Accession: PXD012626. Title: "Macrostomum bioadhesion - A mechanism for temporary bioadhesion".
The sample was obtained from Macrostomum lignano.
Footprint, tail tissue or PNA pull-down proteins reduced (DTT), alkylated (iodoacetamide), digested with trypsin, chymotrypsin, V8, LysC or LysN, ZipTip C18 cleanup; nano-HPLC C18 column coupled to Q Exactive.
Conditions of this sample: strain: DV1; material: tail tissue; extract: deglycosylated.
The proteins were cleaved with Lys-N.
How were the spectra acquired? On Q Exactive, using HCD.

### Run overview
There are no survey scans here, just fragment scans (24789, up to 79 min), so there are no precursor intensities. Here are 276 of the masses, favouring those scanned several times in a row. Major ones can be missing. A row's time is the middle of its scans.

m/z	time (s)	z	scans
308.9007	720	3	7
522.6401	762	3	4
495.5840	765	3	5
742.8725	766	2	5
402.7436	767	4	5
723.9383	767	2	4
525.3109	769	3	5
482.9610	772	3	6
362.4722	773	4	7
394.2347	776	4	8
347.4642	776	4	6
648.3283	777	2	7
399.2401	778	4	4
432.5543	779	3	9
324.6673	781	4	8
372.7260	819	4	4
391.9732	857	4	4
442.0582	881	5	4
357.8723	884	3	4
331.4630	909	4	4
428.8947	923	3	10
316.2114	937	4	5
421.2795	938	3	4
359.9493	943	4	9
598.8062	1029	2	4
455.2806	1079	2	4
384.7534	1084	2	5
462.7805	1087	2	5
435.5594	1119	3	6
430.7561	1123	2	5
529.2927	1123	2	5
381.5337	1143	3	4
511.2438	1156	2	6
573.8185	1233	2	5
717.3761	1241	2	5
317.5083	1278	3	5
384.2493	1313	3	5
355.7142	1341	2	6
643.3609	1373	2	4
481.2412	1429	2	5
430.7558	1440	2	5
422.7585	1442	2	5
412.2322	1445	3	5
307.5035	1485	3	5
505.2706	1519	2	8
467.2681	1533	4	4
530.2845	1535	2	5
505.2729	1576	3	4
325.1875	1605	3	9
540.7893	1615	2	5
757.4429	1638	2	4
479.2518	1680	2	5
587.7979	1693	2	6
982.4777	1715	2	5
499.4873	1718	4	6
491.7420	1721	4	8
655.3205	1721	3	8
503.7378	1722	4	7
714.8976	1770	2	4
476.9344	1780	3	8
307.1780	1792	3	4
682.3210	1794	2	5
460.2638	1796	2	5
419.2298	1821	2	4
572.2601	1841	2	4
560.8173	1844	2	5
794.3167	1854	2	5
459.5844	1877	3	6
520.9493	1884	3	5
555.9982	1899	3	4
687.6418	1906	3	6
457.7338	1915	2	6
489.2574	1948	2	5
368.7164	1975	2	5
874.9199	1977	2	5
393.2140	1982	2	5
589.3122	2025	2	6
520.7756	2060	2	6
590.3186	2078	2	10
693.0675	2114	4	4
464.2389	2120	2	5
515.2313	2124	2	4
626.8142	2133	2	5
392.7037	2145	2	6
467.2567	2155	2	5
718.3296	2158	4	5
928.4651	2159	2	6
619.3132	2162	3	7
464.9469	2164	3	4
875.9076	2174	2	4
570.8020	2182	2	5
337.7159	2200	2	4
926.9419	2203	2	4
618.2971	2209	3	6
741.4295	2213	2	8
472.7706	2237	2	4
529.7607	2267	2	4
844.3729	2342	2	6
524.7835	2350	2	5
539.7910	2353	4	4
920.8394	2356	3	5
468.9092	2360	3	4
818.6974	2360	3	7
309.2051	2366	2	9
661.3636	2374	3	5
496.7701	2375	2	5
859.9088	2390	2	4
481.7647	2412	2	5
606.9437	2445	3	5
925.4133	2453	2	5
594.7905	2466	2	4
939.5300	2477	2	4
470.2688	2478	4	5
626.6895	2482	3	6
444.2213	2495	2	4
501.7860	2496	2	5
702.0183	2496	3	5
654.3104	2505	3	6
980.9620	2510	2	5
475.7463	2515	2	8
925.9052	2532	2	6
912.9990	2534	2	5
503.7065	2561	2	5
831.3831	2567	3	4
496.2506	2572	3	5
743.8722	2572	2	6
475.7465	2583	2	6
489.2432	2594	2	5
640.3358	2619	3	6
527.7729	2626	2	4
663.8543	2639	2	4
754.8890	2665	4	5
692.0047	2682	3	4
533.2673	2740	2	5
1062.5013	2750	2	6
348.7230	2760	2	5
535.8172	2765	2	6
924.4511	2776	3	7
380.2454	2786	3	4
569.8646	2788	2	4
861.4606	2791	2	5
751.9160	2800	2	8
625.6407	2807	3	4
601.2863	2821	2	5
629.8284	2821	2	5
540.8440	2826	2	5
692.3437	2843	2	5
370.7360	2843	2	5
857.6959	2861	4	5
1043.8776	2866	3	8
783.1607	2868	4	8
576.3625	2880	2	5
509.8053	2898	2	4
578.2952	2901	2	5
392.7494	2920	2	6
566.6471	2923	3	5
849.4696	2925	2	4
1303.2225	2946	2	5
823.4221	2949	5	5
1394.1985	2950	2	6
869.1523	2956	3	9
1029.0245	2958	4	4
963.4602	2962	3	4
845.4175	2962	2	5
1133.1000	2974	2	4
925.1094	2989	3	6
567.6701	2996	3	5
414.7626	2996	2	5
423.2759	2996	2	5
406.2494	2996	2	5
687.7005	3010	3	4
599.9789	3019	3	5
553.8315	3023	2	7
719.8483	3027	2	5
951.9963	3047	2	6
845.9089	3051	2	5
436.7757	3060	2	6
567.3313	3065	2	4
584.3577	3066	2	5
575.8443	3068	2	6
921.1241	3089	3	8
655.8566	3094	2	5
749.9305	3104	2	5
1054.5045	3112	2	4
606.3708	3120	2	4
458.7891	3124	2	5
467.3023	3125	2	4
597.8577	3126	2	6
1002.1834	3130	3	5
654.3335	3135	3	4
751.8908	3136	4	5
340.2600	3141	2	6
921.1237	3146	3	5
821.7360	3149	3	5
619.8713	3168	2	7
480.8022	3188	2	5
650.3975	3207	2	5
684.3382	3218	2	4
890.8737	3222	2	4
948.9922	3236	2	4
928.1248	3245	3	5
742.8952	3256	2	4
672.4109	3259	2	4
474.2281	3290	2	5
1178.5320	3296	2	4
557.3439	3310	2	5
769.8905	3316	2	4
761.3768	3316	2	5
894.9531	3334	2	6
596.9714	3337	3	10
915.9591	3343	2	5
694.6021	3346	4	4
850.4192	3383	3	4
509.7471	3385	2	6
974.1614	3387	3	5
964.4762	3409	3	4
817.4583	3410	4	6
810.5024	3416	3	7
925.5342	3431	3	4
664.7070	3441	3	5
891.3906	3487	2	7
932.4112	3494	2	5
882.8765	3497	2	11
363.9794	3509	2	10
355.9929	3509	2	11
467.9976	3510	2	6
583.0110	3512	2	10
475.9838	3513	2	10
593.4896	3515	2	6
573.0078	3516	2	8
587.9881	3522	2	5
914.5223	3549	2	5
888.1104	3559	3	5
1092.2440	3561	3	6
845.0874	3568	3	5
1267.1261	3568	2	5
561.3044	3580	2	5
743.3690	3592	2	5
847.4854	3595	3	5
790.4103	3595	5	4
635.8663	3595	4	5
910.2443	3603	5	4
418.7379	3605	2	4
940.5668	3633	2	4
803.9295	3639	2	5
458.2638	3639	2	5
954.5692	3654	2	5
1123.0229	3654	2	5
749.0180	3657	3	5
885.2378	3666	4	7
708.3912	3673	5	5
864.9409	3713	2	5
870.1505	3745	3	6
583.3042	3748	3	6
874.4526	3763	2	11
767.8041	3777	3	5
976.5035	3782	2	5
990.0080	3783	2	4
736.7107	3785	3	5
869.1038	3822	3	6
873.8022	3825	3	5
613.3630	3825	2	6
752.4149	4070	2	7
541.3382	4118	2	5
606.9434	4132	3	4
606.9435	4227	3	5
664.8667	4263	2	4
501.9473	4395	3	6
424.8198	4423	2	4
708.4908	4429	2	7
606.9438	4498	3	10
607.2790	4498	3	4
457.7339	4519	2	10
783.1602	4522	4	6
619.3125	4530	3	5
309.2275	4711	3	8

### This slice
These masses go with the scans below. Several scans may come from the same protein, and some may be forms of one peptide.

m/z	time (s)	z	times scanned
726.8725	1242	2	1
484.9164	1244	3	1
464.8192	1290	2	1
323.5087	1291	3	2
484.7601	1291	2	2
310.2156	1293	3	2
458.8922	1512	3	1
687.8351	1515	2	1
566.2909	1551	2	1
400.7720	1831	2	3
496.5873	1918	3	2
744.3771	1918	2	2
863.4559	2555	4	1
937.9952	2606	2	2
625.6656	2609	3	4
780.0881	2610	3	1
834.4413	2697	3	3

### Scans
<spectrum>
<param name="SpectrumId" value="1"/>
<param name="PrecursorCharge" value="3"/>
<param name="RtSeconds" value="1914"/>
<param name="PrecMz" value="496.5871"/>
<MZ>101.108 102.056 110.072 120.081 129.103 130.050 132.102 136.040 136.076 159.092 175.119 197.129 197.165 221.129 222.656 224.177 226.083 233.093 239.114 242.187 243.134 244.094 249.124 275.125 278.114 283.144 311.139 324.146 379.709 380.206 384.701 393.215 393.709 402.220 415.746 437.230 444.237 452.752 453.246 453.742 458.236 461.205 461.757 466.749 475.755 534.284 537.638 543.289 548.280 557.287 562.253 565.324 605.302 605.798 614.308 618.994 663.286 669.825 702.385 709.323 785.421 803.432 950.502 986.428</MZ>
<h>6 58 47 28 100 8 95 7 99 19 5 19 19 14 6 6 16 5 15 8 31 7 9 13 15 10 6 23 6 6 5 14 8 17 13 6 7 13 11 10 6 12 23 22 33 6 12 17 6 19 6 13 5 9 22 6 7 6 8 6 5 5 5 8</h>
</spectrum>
Possible peptides:
  KIWHHTFYNEL, probability 99%
Peak identities: y_1 (132.102); b_2 (242.187); b_4 (565.324); b_5 (702.385); b_6 (803.432); b_6(2+) (402.220); b_7 (950.502); b_7(2+) (475.755); b_8(2+) (557.287); b_9(2+) (614.308); y_2-H2O (243.134); b_2-H2O (224.177); b_6-H2O (785.421); b_6-H2O(2+) (393.215); b_6-NH3(2+) (393.709); b_7-H2O(2+) (466.749); b_8-H2O(2+) (548.280); b_9-H2O(2+) (605.302); b_9-NH3(2+) (605.798); b_10-H2O(2+) (669.825); a_1 (101.108); internal TF-CO (221.129); internal NE-H2O (226.083); internal HT (239.114); internal NE (244.094); internal TF (249.124); internal HH (275.125); internal YN (278.114); internal FY-CO (283.144); internal FY (311.139); internal WH (324.146); internal IWH (437.230); internal WHH (461.205); internal WHHT (562.253); Imm-E (102.056); Imm-H (110.072); Imm-F (120.081); Imm-Y (136.076); Imm-W (159.092)

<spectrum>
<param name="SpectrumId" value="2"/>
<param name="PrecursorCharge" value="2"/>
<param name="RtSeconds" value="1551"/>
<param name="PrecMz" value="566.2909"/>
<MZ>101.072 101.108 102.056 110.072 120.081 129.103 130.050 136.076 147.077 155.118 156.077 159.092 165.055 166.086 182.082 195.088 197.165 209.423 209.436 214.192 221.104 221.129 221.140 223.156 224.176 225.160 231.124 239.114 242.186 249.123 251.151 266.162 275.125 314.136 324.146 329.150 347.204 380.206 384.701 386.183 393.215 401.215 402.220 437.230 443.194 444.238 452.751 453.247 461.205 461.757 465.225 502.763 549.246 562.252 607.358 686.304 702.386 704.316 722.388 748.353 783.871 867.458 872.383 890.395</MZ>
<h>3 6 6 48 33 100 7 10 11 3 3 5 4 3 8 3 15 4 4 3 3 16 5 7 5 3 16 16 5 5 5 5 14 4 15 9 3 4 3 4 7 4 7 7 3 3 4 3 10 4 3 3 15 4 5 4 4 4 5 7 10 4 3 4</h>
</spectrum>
Relative to scan 1, the neutral mass is about 356.17 Da lighter. The peaks in common include scan 1's b_2, b_5 and b_6(2+).
Possible peptides:
  KIWHHTFY, probability 99%
Peak identities: y_1 (182.082); y_2 (329.150); y_5 (704.316); y_6 (890.395); b_2 (242.186); b_5 (702.386); b_6(2+) (402.220); y_4-H2O (549.246); y_4-H2O(2+) (275.125); y_5-H2O (686.304); y_6-H2O (872.383); b_2-H2O (224.176); b_2-NH3 (225.160); b_6-H2O(2+) (393.215); a_1 (101.108); a_2 (214.192); internal HTF (386.183); internal IWH (437.230); internal WHH (461.205); internal WHHT (562.252); Imm-H (110.072); Imm-F (120.081); Imm-Y (136.076); Imm-W (159.092)

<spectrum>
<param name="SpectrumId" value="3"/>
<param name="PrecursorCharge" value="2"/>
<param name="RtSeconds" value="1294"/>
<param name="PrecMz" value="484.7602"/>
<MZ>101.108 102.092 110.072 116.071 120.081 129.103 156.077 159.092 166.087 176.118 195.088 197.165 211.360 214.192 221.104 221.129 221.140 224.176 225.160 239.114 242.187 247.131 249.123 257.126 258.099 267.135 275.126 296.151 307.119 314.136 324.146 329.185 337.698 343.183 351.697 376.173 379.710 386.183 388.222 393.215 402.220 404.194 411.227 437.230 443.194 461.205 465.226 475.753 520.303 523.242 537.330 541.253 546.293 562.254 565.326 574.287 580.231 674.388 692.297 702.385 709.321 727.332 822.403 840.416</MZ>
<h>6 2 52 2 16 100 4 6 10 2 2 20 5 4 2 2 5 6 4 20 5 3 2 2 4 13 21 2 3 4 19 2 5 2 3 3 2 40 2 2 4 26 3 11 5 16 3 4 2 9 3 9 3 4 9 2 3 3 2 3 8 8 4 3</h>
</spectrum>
Compared with scan 2, the neutral mass is about 163.06 Da lighter. Shared peaks include scan 2's b_2, b_5 and b_6(2+). Moved by the same mass: that scan's y_2 to 166.087 (y_1 here), y_5 to 541.253 (y_4 here), y_6 to 727.332 (y_5 here).
Possible peptides:
  KIWHHTF, probability 99%
Peak identities: y_1 (166.087); y_2 (267.135); y_3 (404.194); y_4 (541.253); y_5 (727.332); y_6 (840.416); b_2 (242.187); b_4 (565.326); b_5 (702.385); b_5(2+) (351.697); b_6(2+) (402.220); y_2-H2O (249.123); y_3-H2O (386.183); y_4-H2O (523.242); y_5-H2O (709.321); y_6-H2O (822.403); b_2-H2O (224.176); b_2-NH3 (225.160); b_5-NH3(2+) (343.183); b_6-H2O(2+) (393.215); a_1 (101.108); a_2 (214.192); a_4 (537.330); a_5 (674.388); prec-H2O(2+) (475.753); internal HT-H2O (221.104); internal HT (239.114); internal HH-CO (247.131); internal HH (275.126); internal WH-CO (296.151); internal WH (324.146); internal HHT (376.173); internal IWH (437.230); internal WHH (461.205); internal WHHT (562.254); internal IWHH (574.287); Imm-H (110.072); Imm-F (120.081); Imm-W (159.092)

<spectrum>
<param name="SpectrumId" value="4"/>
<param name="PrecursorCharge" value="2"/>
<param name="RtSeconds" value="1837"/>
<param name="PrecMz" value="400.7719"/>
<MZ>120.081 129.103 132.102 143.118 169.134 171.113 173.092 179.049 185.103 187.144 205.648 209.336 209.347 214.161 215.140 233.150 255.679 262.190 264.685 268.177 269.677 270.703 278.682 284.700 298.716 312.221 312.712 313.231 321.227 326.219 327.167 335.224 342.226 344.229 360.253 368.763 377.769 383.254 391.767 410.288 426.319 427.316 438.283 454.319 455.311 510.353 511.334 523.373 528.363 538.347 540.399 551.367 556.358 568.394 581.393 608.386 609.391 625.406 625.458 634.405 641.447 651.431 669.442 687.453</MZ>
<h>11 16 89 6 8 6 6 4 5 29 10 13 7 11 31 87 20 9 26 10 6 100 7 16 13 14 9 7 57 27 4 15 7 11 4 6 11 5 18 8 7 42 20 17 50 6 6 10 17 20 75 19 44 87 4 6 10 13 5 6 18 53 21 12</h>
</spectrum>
Possible peptides:
  KRGILTL, probability 95%
Peak identities: y_1 (132.102); y_2 (233.150); b_3 (342.226); b_4 (455.311); b_5 (568.394); b_5(2+) (284.700); b_6 (669.442); b_6(2+) (335.224); y_2-H2O (215.140); b_2-NH3 (268.177); b_4-NH3 (438.283); b_5-NH3 (551.367); b_6-H2O (651.431); b_6-H2O(2+) (326.219); a_4 (427.316); a_5 (540.399); a_6 (641.447); prec-H2O(2+) (391.767); internal GI-CO (143.118); internal GI (171.113)

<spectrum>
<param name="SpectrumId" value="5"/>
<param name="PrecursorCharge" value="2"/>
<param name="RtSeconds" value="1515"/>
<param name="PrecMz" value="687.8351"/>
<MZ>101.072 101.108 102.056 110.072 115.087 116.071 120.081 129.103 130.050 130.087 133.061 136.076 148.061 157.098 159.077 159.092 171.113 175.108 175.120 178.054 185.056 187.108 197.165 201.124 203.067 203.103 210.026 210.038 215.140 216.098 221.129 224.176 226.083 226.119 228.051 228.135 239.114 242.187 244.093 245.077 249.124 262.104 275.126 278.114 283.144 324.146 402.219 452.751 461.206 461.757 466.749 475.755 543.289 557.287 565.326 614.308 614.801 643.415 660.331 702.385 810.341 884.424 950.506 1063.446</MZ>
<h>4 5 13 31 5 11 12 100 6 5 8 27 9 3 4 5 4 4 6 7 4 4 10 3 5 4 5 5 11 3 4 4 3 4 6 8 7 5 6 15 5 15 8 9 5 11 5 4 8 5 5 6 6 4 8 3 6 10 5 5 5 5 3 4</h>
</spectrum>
Compared with scan 1, this peptide measures about 113.08 Da lighter. Recurring here: that scan's b_2, b_4, b_5, b_6(2+), b_7, b_7(2+), b_8(2+) and b_9(2+).
Possible peptides:
  KIWHHTFYNE, probability 99%
Peak identities: y_1 (148.061); y_2 (262.104); y_6 (810.341); b_2 (242.187); b_4 (565.326); b_5 (702.385); b_6(2+) (402.219); b_7 (950.506); b_7(2+) (475.755); b_8(2+) (557.287); b_9(2+) (614.308); y_1-H2O (130.050); y_2-H2O (244.093); y_2-NH3 (245.077); b_2-H2O (224.176); b_7-H2O(2+) (466.749); a_1 (101.108); internal WHH (461.206); Imm-E (102.056); Imm-H (110.072); Imm-F (120.081); Imm-Y (136.076); Imm-W (159.092)

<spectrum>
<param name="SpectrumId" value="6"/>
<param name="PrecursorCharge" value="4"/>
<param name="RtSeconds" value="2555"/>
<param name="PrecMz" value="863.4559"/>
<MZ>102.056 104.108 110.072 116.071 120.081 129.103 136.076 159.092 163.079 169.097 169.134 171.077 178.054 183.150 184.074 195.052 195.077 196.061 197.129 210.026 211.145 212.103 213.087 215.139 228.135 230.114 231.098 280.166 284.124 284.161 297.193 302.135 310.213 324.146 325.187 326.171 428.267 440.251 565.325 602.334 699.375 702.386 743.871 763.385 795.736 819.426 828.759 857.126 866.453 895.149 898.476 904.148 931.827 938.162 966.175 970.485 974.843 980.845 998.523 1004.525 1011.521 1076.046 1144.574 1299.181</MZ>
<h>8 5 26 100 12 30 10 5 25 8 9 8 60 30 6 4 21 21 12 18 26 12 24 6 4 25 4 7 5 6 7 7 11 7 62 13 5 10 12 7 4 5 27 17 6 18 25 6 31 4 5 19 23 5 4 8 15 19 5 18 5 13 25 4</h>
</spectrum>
Possible peptides:
  KIWHHTFYNELRVAPEEHPVLLTEAPLNP, probability 99%
Peak identities: y_1 (116.071); y_2 (230.114); y_4 (440.251); b_3 (428.267); b_4 (565.325); b_5 (702.386); b_14(2+) (898.476); b_16(2+) (1011.521); b_17(2+) (1076.046); b_18(2+) (1144.574); b_18(3+) (763.385); b_19(3+) (795.736); b_20(3+) (828.759); b_21(2+) (1299.181); b_21(3+) (866.453); b_22(3+) (904.148); b_24(3+) (980.845); b_25(3+) (1004.525); y_2-H2O (212.103); y_2-NH3 (213.087); y_3-H2O (325.187); y_3-NH3 (326.171); y_15-H2O(2+) (819.426); internal AP (169.097); internal PV-CO (169.134); internal PL-CO (183.150); internal PV (197.129); internal PL (211.145); internal LT (215.139); internal LN (228.135); internal TE (231.098); internal TEA-H2O (284.124); internal TEA (302.135); internal PVL (310.213); internal WH (324.146); Imm-E (102.056); Imm-H (110.072); Imm-F (120.081); Imm-Y (136.076); Imm-W (159.092)

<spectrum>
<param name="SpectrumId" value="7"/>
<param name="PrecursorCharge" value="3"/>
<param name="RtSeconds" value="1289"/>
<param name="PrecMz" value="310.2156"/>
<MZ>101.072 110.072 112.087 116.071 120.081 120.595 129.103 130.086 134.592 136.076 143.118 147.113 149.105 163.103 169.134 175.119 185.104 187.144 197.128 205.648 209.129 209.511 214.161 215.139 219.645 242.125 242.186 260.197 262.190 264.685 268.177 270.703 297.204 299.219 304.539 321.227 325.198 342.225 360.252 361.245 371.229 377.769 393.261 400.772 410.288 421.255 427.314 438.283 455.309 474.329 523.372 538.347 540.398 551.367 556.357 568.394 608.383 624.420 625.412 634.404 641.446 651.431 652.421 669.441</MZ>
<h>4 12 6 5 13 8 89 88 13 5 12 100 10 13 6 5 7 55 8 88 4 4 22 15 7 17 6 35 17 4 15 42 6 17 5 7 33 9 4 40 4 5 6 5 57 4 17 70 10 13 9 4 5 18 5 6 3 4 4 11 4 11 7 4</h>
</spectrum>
Against scan 4, this peptide measures about 128.10 Da heavier. Shared peaks include that scan's b_3, b_4, b_5 and b_6. Moved by the same mass: that scan's y_1 to 260.197 (y_2 here), y_2 to 361.245 (y_3 here).
Possible peptides:
  KRGILTLK, probability 95%
Peak identities: y_1 (147.113); y_2 (260.197); y_3 (361.245); y_4 (474.329); y_7(2+) (400.772); b_3 (342.225); b_4 (455.309); b_5 (568.394); b_6 (669.441); y_1-H2O (129.103); y_1-NH3 (130.086); y_2-H2O (242.186); b_2-NH3 (268.177); b_2-NH3(2+) (134.592); b_3-NH3 (325.198); b_3-NH3(2+) (163.103); b_4-NH3 (438.283); b_4-NH3(2+) (219.645); b_5-NH3 (551.367); b_6-H2O (651.431); b_6-NH3 (652.421); a_4 (427.314); a_5 (540.398); a_6 (641.446); prec-NH3(3+) (304.539); internal LT-CO (187.144); internal LT-H2O (197.128); internal LT (215.139); Imm-R-NH3 (112.087)

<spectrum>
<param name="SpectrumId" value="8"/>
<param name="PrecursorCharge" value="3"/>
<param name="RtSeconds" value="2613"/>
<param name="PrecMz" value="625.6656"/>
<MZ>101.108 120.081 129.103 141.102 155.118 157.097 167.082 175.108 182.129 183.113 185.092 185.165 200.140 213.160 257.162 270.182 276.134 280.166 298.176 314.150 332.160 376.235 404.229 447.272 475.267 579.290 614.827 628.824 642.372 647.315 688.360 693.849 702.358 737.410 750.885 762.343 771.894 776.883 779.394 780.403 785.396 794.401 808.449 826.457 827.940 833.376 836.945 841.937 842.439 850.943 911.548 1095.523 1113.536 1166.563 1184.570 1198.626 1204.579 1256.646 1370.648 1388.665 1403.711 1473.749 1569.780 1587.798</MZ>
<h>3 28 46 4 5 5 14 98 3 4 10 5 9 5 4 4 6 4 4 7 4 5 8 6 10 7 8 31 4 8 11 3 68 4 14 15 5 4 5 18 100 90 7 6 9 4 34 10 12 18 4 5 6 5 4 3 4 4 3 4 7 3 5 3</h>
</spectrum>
Possible peptides:
  KAGFAGDDAPRAVFPSIVG, probability 99%
Peak identities: y_2 (175.108); b_2 (200.140); b_3 (257.162); b_4 (404.229); b_5 (475.267); b_7 (647.315); b_8 (762.343); b_9 (833.376); b_12(2+) (579.290); b_13 (1256.646); b_13(2+) (628.824); b_14 (1403.711); b_14(2+) (702.358); b_15(2+) (750.885); b_16 (1587.798); b_16(2+) (794.401); b_17(2+) (850.943); y_2-H2O (157.097); y_3-H2O (270.182); b_2-H2O (182.129); b_2-NH3 (183.113); b_14-NH3(2+) (693.849); b_16-H2O (1569.780); b_16-H2O(2+) (785.396); b_17-H2O(2+) (841.937); a_1 (101.108); a_4 (376.235); a_5 (447.272); internal PS-H2O (167.082); internal PS (185.092); internal IV-CO (185.165); internal IV (213.160); internal AGF (276.134); internal PSI-H2O (280.166); internal PSI (298.176); internal FPS-H2O (314.150); internal FPS (332.160); Imm-F (120.081); b_17-H2O(2+)+i (842.439)

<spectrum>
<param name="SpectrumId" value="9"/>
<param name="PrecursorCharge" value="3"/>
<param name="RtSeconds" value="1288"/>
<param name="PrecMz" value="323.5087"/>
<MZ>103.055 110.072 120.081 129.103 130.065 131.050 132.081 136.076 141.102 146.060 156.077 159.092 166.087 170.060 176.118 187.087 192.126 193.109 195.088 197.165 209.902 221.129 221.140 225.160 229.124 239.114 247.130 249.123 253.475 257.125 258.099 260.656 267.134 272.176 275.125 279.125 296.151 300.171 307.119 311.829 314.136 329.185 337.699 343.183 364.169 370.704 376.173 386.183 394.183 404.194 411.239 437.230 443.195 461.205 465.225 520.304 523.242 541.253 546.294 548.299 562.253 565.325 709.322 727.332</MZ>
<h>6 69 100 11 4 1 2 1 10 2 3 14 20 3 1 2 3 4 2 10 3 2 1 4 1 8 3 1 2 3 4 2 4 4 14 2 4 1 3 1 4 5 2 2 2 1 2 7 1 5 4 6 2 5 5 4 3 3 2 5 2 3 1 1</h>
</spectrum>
The same neutral mass as scan 3, in a different charge state and at about the same time. Shared peaks include scan 3's b_4, y_1, y_2, y_3, y_4 and y_5.
Possible peptides:
  KIWHHTF, probability 99%
Peak identities: y_1 (166.087); y_2 (267.134); y_3 (404.194); y_4 (541.253); y_5 (727.332); y_5(2+) (364.169); b_4 (565.325); y_2-H2O (249.123); y_3-H2O (386.183); y_4-H2O (523.242); y_5-H2O (709.322); b_2-NH3 (225.160); b_3-NH3 (411.239); b_4-NH3 (548.299); b_5-NH3(2+) (343.183); internal HT (239.114); internal HH-CO (247.130); internal IW-CO (272.176); internal HH (275.125); internal IW (300.171); internal HHT (376.173); internal IWH (437.230); internal WHH (461.205); internal WHHT (562.253); Imm-H (110.072); Imm-F (120.081); Imm-W (159.092)

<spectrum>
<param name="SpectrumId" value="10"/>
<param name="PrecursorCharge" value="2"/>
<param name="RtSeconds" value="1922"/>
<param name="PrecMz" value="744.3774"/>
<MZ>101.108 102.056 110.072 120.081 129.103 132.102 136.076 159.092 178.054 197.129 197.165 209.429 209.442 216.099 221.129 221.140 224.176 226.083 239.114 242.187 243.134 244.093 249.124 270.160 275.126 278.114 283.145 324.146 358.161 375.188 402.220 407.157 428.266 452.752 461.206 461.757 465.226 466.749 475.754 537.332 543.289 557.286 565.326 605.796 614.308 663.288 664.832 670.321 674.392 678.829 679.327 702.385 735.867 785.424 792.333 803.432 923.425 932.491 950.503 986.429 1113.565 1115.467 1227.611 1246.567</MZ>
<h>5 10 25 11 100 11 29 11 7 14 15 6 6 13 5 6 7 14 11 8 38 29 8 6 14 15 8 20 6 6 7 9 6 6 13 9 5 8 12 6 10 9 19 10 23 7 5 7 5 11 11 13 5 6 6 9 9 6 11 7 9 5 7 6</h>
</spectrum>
Same neutral mass as scan 1, at another charge and at about the same time. Recurring here: scan 1's b_5, b_6, b_6(2+), b_7, b_7(2+), b_8(2+), b_9(2+) and y_1.
Possible peptides:
  KIWHHTFYNEL, probability 99%
Peak identities: y_1 (132.102); y_3 (375.188); y_7 (923.425); y_9 (1246.567); b_2 (242.187); b_3 (428.266); b_4 (565.326); b_5 (702.385); b_6 (803.432); b_6(2+) (402.220); b_7 (950.503); b_7(2+) (475.754); b_8 (1113.565); b_8(2+) (557.286); b_9 (1227.611); b_9(2+) (614.308); b_10(2+) (678.829); y_2-H2O (243.134); y_3-NH3 (358.161); b_2-H2O (224.176); b_6-H2O (785.424); b_7-H2O (932.491); b_7-H2O(2+) (466.749); b_9-NH3(2+) (605.796); b_10-NH3(2+) (670.321); a_1 (101.108); a_4 (537.332); a_5 (674.392); prec-NH3(2+) (735.867); internal NE-CO (216.099); internal TF-CO (221.129); internal NE-H2O (226.083); internal HT (239.114); internal NE (244.093); internal TF (249.124); internal HH (275.126); internal YN (278.114); internal WH (324.146); internal YNE (407.157); internal WHH (461.206); Imm-E (102.056); Imm-H (110.072); Imm-F (120.081); Imm-Y (136.076); Imm-W (159.092); b_10(2+)+i (679.327)

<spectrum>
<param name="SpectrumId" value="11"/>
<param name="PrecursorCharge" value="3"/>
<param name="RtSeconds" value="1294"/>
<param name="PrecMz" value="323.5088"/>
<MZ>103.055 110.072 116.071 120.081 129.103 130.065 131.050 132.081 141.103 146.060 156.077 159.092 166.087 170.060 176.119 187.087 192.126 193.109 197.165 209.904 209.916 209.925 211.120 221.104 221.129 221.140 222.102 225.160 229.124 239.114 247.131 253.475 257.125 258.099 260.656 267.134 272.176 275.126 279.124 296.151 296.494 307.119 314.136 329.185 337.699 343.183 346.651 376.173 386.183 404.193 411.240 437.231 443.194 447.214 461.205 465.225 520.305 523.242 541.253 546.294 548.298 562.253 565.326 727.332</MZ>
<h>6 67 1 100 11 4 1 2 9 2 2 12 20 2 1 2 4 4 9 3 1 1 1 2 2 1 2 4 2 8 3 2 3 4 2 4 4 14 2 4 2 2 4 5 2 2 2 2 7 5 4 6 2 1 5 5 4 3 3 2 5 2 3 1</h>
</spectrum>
The same precursor as scan 9 and at about the same time. The peaks in common include scan 9's b_4, y_1, y_2, y_3, y_4 and y_5.
Possible peptides:
  KIWHHTF, probability 99%
Peak identities: y_1 (166.087); y_2 (267.134); y_3 (404.193); y_4 (541.253); y_5 (727.332); b_4 (565.326); y_3-H2O (386.183); y_4-H2O (523.242); b_2-NH3 (225.160); b_3-NH3 (411.240); b_4-NH3 (548.298); b_5-NH3(2+) (343.183); internal HT-CO (211.120); internal HT-H2O (221.104); internal HT (239.114); internal HH-CO (247.131); internal HH (275.126); internal HHT (376.173); internal IWH (437.231); internal WHH (461.205); internal WHHT (562.253); Imm-H (110.072); Imm-F (120.081); Imm-W (159.092)

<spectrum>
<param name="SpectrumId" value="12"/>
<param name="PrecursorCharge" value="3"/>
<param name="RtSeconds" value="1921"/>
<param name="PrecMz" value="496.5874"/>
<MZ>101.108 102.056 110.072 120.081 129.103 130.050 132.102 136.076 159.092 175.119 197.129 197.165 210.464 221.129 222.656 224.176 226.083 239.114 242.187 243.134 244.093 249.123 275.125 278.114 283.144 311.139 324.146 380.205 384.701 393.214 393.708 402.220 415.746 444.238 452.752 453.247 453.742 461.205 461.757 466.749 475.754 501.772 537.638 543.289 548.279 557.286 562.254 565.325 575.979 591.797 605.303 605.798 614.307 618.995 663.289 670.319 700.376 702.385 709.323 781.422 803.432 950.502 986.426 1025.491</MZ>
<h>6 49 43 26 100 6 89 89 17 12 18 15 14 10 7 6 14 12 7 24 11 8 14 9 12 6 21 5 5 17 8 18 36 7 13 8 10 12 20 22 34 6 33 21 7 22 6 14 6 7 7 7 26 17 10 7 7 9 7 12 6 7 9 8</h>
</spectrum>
The same neutral mass as scan 10, in a different charge state and at about the same time. Shared peaks include that scan's b_5, b_6, b_6(2+), b_7, b_7(2+), b_8(2+), b_9(2+) and y_1.
Possible peptides:
  KIWHHTFYNEL, probability 99%
Peak identities: y_1 (132.102); b_2 (242.187); b_4 (565.325); b_5 (702.385); b_6 (803.432); b_6(2+) (402.220); b_7 (950.502); b_7(2+) (475.754); b_8(2+) (557.286); b_9(2+) (614.307); y_2-H2O (243.134); b_2-H2O (224.176); b_6-H2O(2+) (393.214); b_6-NH3(2+) (393.708); b_7-H2O(2+) (466.749); b_8-H2O(2+) (548.279); b_9-H2O(2+) (605.303); b_9-NH3(2+) (605.798); b_10-NH3(2+) (670.319); a_1 (101.108); internal TF-CO (221.129); internal NE-H2O (226.083); internal HT (239.114); internal NE (244.093); internal TF (249.123); internal HH (275.125); internal YN (278.114); internal FY-CO (283.144); internal FY (311.139); internal WH (324.146); internal WHH (461.205); internal WHHT (562.254); Imm-E (102.056); Imm-H (110.072); Imm-F (120.081); Imm-Y (136.076); Imm-W (159.092)

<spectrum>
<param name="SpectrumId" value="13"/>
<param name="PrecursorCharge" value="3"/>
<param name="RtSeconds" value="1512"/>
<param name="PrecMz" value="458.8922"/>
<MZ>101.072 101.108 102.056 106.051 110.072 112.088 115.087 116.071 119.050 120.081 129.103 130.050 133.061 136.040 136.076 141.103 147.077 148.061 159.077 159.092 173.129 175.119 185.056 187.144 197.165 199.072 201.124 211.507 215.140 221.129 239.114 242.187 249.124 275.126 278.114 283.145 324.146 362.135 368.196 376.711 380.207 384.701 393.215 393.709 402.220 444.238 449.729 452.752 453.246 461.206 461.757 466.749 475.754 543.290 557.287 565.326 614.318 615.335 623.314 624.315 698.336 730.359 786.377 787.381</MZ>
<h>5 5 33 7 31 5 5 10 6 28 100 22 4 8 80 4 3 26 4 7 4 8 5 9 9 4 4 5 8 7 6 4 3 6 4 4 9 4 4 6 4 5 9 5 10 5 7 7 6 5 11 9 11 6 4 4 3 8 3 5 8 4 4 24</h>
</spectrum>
The same neutral mass as scan 5, in a different charge state and at about the same time. The peaks in common include scan 5's b_2, b_4, b_6(2+), b_7(2+), b_8(2+) and y_1.
Possible peptides:
  KIWHHTFYNE, probability 99%
Peak identities: y_1 (148.061); b_2 (242.187); b_4 (565.326); b_6(2+) (402.220); b_7(2+) (475.754); b_8(2+) (557.287); y_1-H2O (130.050); b_6-H2O(2+) (393.215); b_6-NH3(2+) (393.709); b_7-H2O(2+) (466.749); a_1 (101.108); internal WHH (461.206); Imm-E (102.056); Imm-H (110.072); Imm-F (120.081); Imm-Y (136.076); Imm-W (159.092)

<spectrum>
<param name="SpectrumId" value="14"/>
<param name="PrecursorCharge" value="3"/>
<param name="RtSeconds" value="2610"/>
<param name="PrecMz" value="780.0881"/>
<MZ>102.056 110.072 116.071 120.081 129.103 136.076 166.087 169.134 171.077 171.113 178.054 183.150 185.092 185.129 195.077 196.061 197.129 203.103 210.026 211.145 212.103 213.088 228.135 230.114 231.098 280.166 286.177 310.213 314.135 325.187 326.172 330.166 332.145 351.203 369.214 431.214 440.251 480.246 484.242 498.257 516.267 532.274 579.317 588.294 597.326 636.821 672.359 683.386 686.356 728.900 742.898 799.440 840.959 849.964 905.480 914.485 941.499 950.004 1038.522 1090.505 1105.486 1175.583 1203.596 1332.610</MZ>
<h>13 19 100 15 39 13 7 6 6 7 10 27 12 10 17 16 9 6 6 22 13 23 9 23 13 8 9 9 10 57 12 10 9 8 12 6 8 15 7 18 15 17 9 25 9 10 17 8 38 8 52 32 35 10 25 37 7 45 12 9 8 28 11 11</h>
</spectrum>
Relative to scan 6, the neutral mass is about 1112.55 Da lighter. The peaks in common include that scan's y_1, y_2 and y_4. Shifted by that mass, divided by the ion's charge: that scan's b_18(2+) to 588.294 (b_10(2+) here), b_21(2+) to 742.898 (b_13(2+) here).
Possible peptides:
  NELRVAPEEHPVLLTEAPLNP, probability 99%
Peak identities: y_1 (116.071); y_2 (230.114); y_4 (440.251); b_6 (683.386); b_9 (1038.522); b_10 (1175.583); b_10(2+) (588.294); b_11(2+) (636.821); b_12(2+) (686.356); b_13(2+) (742.898); b_14(2+) (799.440); b_15(2+) (849.964); b_16(2+) (914.485); b_17(2+) (950.004); y_2-H2O (212.103); y_2-NH3 (213.088); y_3-H2O (325.187); y_3-NH3 (326.172); b_15-H2O(2+) (840.959); b_16-H2O(2+) (905.480); b_17-NH3(2+) (941.499); internal PV-CO (169.134); internal VA (171.113); internal PL-CO (183.150); internal PV (197.129); internal TE-CO (203.103); internal PL (211.145); internal LN (228.135); internal TE (231.098); internal PVL (310.213); Imm-E (102.056); Imm-H (110.072)

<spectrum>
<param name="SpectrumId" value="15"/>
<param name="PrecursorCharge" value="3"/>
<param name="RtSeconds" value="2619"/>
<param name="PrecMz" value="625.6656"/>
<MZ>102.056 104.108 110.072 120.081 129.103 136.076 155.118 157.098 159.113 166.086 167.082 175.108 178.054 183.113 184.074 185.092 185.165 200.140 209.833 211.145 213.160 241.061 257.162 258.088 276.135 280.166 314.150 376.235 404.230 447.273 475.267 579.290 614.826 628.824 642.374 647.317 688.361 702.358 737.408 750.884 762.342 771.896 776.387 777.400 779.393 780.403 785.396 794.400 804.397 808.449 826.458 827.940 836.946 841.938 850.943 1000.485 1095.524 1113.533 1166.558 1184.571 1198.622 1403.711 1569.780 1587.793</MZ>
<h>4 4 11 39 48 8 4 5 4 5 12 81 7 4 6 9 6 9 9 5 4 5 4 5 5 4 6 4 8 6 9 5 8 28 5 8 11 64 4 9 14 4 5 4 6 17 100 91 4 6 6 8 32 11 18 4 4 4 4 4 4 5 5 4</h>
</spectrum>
The same precursor as scan 8 and at about the same time. Recurring here: that scan's b_13(2+), b_14, b_14(2+), b_15(2+), b_16, b_16(2+), b_17(2+) and y_2.
Possible peptides:
  KAGFAGDDAPRAVFPSIVG, probability 99%
Peak identities: y_2 (175.108); b_2 (200.140); b_3 (257.162); b_4 (404.230); b_5 (475.267); b_7 (647.317); b_8 (762.342); b_12(2+) (579.290); b_13(2+) (628.824); b_14 (1403.711); b_14(2+) (702.358); b_15(2+) (750.884); b_16 (1587.793); b_16(2+) (794.400); b_17(2+) (850.943); y_2-H2O (157.098); b_2-NH3 (183.113); b_16-H2O (1569.780); b_16-H2O(2+) (785.396); b_17-H2O(2+) (841.938); a_4 (376.235); a_5 (447.273); internal PS-H2O (167.082); internal PS (185.092); internal IV-CO (185.165); internal IV (213.160); internal AGF (276.135); Imm-F (120.081)

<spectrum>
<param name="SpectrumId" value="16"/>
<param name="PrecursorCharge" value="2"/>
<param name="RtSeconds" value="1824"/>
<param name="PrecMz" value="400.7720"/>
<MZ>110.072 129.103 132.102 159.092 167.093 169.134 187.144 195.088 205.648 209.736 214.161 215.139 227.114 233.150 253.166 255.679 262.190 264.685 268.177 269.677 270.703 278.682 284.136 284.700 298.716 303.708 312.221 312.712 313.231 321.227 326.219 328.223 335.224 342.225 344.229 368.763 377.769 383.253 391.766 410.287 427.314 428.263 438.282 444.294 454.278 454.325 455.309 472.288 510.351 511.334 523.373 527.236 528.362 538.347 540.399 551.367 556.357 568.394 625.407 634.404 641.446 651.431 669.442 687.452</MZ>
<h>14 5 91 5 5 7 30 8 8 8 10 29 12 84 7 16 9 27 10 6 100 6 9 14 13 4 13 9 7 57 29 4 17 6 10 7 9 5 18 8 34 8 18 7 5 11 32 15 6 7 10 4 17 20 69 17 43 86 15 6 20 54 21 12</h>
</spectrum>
Same precursor as scan 4 and at about the same time. Shared peaks include that scan's b_3, b_4, b_5, b_5(2+), b_6, b_6(2+), y_1 and y_2.
Possible peptides:
  KRGILTL, probability 95%
Peak identities: y_1 (132.102); y_2 (233.150); b_3 (342.225); b_4 (455.309); b_5 (568.394); b_5(2+) (284.700); b_6 (669.442); b_6(2+) (335.224); y_2-H2O (215.139); y_3-H2O (328.223); b_2-NH3 (268.177); b_4-NH3 (438.282); b_5-NH3 (551.367); b_6-H2O (651.431); b_6-H2O(2+) (326.219); a_4 (427.314); a_5 (540.399); a_6 (641.446); prec-H2O(2+) (391.766)

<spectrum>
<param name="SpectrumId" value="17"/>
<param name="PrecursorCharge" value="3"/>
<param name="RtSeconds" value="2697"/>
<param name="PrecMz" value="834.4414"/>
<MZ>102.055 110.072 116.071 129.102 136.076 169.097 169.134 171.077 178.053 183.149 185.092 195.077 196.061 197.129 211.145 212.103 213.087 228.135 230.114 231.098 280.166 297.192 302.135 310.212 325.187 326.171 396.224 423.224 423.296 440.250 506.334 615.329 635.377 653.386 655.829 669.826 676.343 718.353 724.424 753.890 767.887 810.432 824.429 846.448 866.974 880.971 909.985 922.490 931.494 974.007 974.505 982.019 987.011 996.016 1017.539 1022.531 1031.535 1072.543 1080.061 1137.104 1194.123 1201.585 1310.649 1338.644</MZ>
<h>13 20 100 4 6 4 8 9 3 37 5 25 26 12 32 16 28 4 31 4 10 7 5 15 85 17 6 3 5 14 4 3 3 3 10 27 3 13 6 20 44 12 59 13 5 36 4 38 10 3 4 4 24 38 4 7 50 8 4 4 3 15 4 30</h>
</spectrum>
Compared with scan 14, this peptide measures about 163.06 Da heavier. Shared peaks include that scan's y_1, y_2 and y_4. Moved by the same mass, divided by the ion's charge: that scan's b_6 to 846.448 (b_7 here), b_9 to 1201.585 (b_10 here), b_10 to 1338.644 (b_11 here), b_10(2+) to 669.826 (b_11(2+) here), b_11(2+) to 718.353 (b_12(2+) here).
Possible peptides:
  YNELRVAPEEHPVLLTEAPLNP, probability 99%
Peak identities: y_1 (116.071); y_2 (230.114); y_4 (440.250); b_5 (676.343); b_7 (846.448); b_9 (1072.543); b_10 (1201.585); b_11 (1338.644); b_11(2+) (669.826); b_12(2+) (718.353); b_13(2+) (767.887); b_14(2+) (824.429); b_15(2+) (880.971); b_16(2+) (931.494); b_17(2+) (996.016); b_18(2+) (1031.535); b_19(2+) (1080.061); y_2-H2O (212.103); y_2-NH3 (213.087); y_3-H2O (325.187); y_3-NH3 (326.171); y_4-NH3 (423.224); b_16-H2O(2+) (922.490); b_17-H2O(2+) (987.011); b_18-H2O(2+) (1022.531); a_11 (1310.649); internal AP (169.097); internal PV-CO (169.134); internal PL-CO (183.149); internal PV (197.129); internal PL (211.145); internal LN (228.135); internal TE (231.098); internal TEA (302.135); internal PVL (310.212); internal APLN (396.224); internal PVLL (423.296); internal PVLLTE (653.386); Imm-E (102.055); Imm-H (110.072); Imm-Y (136.076)

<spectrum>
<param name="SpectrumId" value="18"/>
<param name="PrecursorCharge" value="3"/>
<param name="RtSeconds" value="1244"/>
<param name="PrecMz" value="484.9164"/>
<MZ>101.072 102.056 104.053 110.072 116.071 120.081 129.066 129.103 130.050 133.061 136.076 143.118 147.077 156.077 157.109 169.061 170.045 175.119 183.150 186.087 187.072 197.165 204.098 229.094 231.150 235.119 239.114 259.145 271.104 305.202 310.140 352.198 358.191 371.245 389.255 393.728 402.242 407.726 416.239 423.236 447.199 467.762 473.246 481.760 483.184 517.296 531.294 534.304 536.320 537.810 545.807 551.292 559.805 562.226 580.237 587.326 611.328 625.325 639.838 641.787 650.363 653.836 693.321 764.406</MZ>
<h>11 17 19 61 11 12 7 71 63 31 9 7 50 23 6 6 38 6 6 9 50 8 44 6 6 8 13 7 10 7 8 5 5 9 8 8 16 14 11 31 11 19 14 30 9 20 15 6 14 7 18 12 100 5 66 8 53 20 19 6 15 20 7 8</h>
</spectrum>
Possible peptides:
  RPRHQGVMVGMGQ, probability 99%
Peak identities: y_1 (147.077); y_2 (204.098); b_7(2+) (416.239); b_8(2+) (481.760); b_9(2+) (531.294); b_10(2+) (559.805); b_11(2+) (625.325); b_12(2+) (653.836); y_1-H2O (129.066); y_1-NH3 (130.050); y_2-H2O (186.087); y_2-NH3 (187.072); b_6-NH3(2+) (358.191); b_7-NH3(2+) (407.726); b_8-NH3(2+) (473.246); b_10-NH3(2+) (551.292); Imm-Q (101.072); Imm-M (104.053); Imm-H (110.072)

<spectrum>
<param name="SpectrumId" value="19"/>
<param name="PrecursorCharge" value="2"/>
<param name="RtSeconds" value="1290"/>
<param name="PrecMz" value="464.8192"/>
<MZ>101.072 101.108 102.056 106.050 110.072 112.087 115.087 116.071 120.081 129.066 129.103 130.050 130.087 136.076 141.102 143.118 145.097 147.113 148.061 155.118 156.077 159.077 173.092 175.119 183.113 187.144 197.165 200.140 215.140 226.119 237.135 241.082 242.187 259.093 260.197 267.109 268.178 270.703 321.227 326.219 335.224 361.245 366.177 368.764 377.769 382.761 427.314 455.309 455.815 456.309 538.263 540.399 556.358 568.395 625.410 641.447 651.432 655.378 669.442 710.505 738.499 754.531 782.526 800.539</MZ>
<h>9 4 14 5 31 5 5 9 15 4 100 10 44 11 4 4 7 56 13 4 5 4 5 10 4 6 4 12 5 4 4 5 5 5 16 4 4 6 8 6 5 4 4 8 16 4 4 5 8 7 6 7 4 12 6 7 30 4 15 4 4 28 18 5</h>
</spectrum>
The same neutral mass as scan 7, in a different charge state and at about the same time. Recurring here: that scan's b_4, b_5, b_6, y_1, y_2 and y_3.
Possible peptides:
  KRGILTLK, probability 95%
Peak identities: y_1 (147.113); y_2 (260.197); y_3 (361.245); y_7 (800.539); b_4 (455.309); b_5 (568.395); b_6 (669.442); b_6(2+) (335.224); b_7 (782.526); y_1-H2O (129.103); y_1-NH3 (130.087); y_2-H2O (242.187); b_2-NH3 (268.178); b_6-H2O (651.432); b_6-H2O(2+) (326.219); b_7-H2O(2+) (382.761); a_1 (101.108); a_4 (427.314); a_5 (540.399); a_6 (641.447); a_7 (754.531); prec-H2O(2+) (455.815); prec-NH3(2+) (456.309); Imm-R-NH3 (112.087)

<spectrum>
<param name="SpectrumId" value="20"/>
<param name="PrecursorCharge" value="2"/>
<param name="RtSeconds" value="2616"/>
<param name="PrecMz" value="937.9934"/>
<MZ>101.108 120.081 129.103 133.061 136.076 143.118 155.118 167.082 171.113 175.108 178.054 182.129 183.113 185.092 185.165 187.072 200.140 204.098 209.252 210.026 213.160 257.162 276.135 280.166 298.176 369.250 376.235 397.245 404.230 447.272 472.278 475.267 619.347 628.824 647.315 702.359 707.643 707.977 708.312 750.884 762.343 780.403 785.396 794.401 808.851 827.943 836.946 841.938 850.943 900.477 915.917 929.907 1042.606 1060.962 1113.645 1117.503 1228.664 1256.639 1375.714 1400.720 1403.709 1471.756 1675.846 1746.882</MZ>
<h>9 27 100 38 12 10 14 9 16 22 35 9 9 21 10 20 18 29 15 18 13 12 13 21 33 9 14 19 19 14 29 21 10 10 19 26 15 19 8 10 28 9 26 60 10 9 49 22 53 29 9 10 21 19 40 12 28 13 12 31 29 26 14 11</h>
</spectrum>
Same neutral mass as scan 8, at another charge and at about the same time. The peaks in common include scan 8's b_13, b_13(2+), b_14, b_14(2+), b_15(2+), b_16(2+), b_17(2+) and y_2.
Possible peptides:
  KAGFAGDDAPRAVFPSIVG, probability 99%
Peak identities: y_2 (175.108); y_5 (472.278); y_6 (619.347); y_10 (1042.606); y_11 (1113.645); y_12 (1228.664); y_14 (1400.720); y_15 (1471.756); y_17 (1675.846); y_18 (1746.882); b_2 (200.140); b_3 (257.162); b_4 (404.230); b_5 (475.267); b_7 (647.315); b_8 (762.343); b_13 (1256.639); b_13(2+) (628.824); b_14 (1403.709); b_14(2+) (702.359); b_15(2+) (750.884); b_16(2+) (794.401); b_17(2+) (850.943); b_18(2+) (900.477); b_2-H2O (182.129); b_2-NH3 (183.113); b_16-H2O(2+) (785.396); b_17-H2O(2+) (841.938); a_1 (101.108); a_4 (376.235); a_5 (447.272); a_14 (1375.714); internal AV-CO (143.118); internal PS-H2O (167.082); internal AV (171.113); internal PS (185.092); internal IV-CO (185.165); internal DA (187.072); internal IV (213.160); internal AGF (276.135); internal PSI-H2O (280.166); internal PSI (298.176); internal PSIV (397.245); Imm-F (120.081)

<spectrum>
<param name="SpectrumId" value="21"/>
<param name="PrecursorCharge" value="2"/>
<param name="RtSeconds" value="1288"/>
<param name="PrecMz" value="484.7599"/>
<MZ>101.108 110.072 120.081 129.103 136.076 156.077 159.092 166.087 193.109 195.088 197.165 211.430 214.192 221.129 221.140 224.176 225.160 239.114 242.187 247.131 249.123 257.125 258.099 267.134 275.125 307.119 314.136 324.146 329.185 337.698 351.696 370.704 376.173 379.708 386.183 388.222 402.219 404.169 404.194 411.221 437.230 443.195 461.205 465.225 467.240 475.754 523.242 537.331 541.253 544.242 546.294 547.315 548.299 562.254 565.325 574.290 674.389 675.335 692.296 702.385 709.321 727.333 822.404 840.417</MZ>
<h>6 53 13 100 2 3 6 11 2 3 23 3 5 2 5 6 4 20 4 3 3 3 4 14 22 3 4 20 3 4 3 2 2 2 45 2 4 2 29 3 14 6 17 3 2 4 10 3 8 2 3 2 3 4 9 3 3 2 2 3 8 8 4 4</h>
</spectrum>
The same precursor as scan 3 and at about the same time. The peaks in common include that scan's b_5(2+), b_6(2+), y_1, y_2, y_3, y_4, y_5 and y_6.
Possible peptides:
  KIWHHTF, probability 99%
Peak identities: y_1 (166.087); y_2 (267.134); y_3 (404.194); y_4 (541.253); y_5 (727.333); y_6 (840.417); b_2 (242.187); b_4 (565.325); b_5 (702.385); b_5(2+) (351.696); b_6(2+) (402.219); y_2-H2O (249.123); y_3-H2O (386.183); y_4-H2O (523.242); y_5-H2O (709.321); y_6-H2O (822.404); b_2-H2O (224.176); b_2-NH3 (225.160); b_4-H2O (547.315); b_4-NH3 (548.299); a_1 (101.108); a_2 (214.192); a_4 (537.331); a_5 (674.389); prec-H2O(2+) (475.754); internal HT (239.114); internal HH-CO (247.131); internal HH (275.125); internal WH (324.146); internal HHT (376.173); internal IWH (437.230); internal WHH (461.205); internal WHHT (562.254); internal IWHH (574.290); Imm-H (110.072); Imm-F (120.081); Imm-W (159.092)

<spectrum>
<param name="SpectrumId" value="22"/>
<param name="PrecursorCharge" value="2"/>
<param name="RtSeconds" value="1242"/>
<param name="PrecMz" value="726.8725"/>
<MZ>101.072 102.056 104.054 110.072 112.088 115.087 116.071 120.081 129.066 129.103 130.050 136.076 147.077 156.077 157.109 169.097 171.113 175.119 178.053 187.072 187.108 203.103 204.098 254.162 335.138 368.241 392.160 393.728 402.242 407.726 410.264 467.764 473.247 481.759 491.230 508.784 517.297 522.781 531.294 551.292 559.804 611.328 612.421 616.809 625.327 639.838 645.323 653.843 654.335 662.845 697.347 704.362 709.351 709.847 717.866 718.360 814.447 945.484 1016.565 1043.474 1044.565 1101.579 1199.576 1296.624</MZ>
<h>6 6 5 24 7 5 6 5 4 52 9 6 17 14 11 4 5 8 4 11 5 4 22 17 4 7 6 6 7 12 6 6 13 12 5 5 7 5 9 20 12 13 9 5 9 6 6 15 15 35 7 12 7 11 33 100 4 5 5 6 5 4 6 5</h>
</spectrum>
The same neutral mass as scan 18, in a different charge state and at about the same time. The peaks in common include scan 18's b_8(2+), b_9(2+), b_10(2+), b_11(2+), b_12(2+), y_1 and y_2.
Possible peptides:
  RPRHQGVMVGMGQ, probability 99%
Peak identities: y_1 (147.077); y_2 (204.098); y_3 (335.138); y_4 (392.160); y_5 (491.230); y_10 (1043.474); y_11 (1199.576); y_12 (1296.624); b_2 (254.162); b_3 (410.264); b_8(2+) (481.759); b_9(2+) (531.294); b_10(2+) (559.804); b_11(2+) (625.327); b_12(2+) (653.843); y_1-H2O (129.066); y_1-NH3 (130.050); y_2-NH3 (187.072); b_7-NH3 (814.447); b_7-NH3(2+) (407.726); b_8-NH3 (945.484); b_8-NH3(2+) (473.247); b_9-NH3 (1044.565); b_9-NH3(2+) (522.781); b_10-NH3 (1101.579); b_10-NH3(2+) (551.292); b_11-NH3(2+) (616.809); b_12-NH3(2+) (645.323); prec-H2O(2+) (717.866); prec-NH3(2+) (718.360); Imm-Q (101.072); Imm-M (104.054); Imm-H (110.072); Imm-R-NH3 (112.088)

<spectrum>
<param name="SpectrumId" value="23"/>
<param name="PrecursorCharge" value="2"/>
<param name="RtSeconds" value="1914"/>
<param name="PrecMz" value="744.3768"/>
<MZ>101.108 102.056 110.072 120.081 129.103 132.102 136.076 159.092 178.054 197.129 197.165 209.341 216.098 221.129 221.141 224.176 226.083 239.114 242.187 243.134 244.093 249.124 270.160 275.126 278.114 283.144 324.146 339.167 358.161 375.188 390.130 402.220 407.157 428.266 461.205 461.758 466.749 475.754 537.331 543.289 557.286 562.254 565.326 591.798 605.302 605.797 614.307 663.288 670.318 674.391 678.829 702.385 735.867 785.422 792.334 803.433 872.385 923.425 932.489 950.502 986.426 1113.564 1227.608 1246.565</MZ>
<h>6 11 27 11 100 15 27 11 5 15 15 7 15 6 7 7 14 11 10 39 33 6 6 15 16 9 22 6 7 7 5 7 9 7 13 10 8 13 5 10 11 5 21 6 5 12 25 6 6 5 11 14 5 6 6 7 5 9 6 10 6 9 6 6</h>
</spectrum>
Same neutral mass as scan 1, in a different charge state and at about the same time. Shared peaks include that scan's b_5, b_6, b_6(2+), b_7, b_7(2+), b_8(2+), b_9(2+) and y_1.
Possible peptides:
  KIWHHTFYNEL, probability 99%
Peak identities: y_1 (132.102); y_3 (375.188); y_7 (923.425); y_9 (1246.565); b_2 (242.187); b_3 (428.266); b_4 (565.326); b_5 (702.385); b_6 (803.433); b_6(2+) (402.220); b_7 (950.502); b_7(2+) (475.754); b_8 (1113.564); b_8(2+) (557.286); b_9 (1227.608); b_9(2+) (614.307); b_10(2+) (678.829); y_2-H2O (243.134); y_3-NH3 (358.161); b_2-H2O (224.176); b_6-H2O (785.422); b_7-H2O (932.489); b_7-H2O(2+) (466.749); b_9-H2O(2+) (605.302); b_9-NH3(2+) (605.797); b_10-NH3(2+) (670.318); a_1 (101.108); a_4 (537.331); a_5 (674.391); prec-NH3(2+) (735.867); internal NE-CO (216.098); internal TF-CO (221.129); internal NE-H2O (226.083); internal HT (239.114); internal NE (244.093); internal TF (249.124); internal HH (275.126); internal YN (278.114); internal WH (324.146); internal YNE (407.157); internal WHH (461.205); internal WHHT (562.254); Imm-E (102.056); Imm-H (110.072); Imm-F (120.081); Imm-Y (136.076); Imm-W (159.092)

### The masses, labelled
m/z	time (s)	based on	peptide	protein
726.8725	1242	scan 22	RPRHQGVMVGMGQ	Actin (A0A267GD08)
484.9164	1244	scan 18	RPRHQGVMVGMGQ	Actin (A0A267GD08)
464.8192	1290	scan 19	KRGILTLK	Actin (A0A267GD08)
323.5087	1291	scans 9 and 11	KIWHHTF	Actin (A0A267GD08)
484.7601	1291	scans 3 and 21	KIWHHTF	Actin (A0A267GD08)
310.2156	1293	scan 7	KRGILTLK	Actin (A0A267GD08)
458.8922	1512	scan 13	KIWHHTFYNE	Actin (A0A267GD08)
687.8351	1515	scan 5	KIWHHTFYNE	Actin (A0A267GD08)
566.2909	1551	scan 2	KIWHHTFY	Actin (A0A267GD08)
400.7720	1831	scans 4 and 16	KRGILTL	Actin (A0A267GD08)
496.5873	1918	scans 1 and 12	KIWHHTFYNEL	Actin (A0A267GD08)
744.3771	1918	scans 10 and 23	KIWHHTFYNEL	Actin (A0A267GD08)
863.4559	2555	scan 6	KIWHHTFYNELRVAPEEHPVLLTEAPLNP	Actin (A0A267GD08)
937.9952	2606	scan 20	KAGFAGDDAPRAVFPSIVG	Actin (A0A267GD08)
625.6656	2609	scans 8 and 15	KAGFAGDDAPRAVFPSIVG	Actin (A0A267GD08)
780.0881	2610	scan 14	NELRVAPEEHPVLLTEAPLNP	Actin (A0A267GD08)
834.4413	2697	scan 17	YNELRVAPEEHPVLLTEAPLNP	Actin (A0A267GD08)

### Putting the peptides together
- Scans 1, 2, 3, 4, 5, 6, 7, 8, 9, 10, 11, 12, 13, 14, 15, 16, 17, 18, 19, 20, 21, 22 and 23: 11 peptides of Actin (BOX15_Mlig032221g1, A0A267GD08). These scans cover residues 49-80, 92-99 and 115-143 of its 406 residues.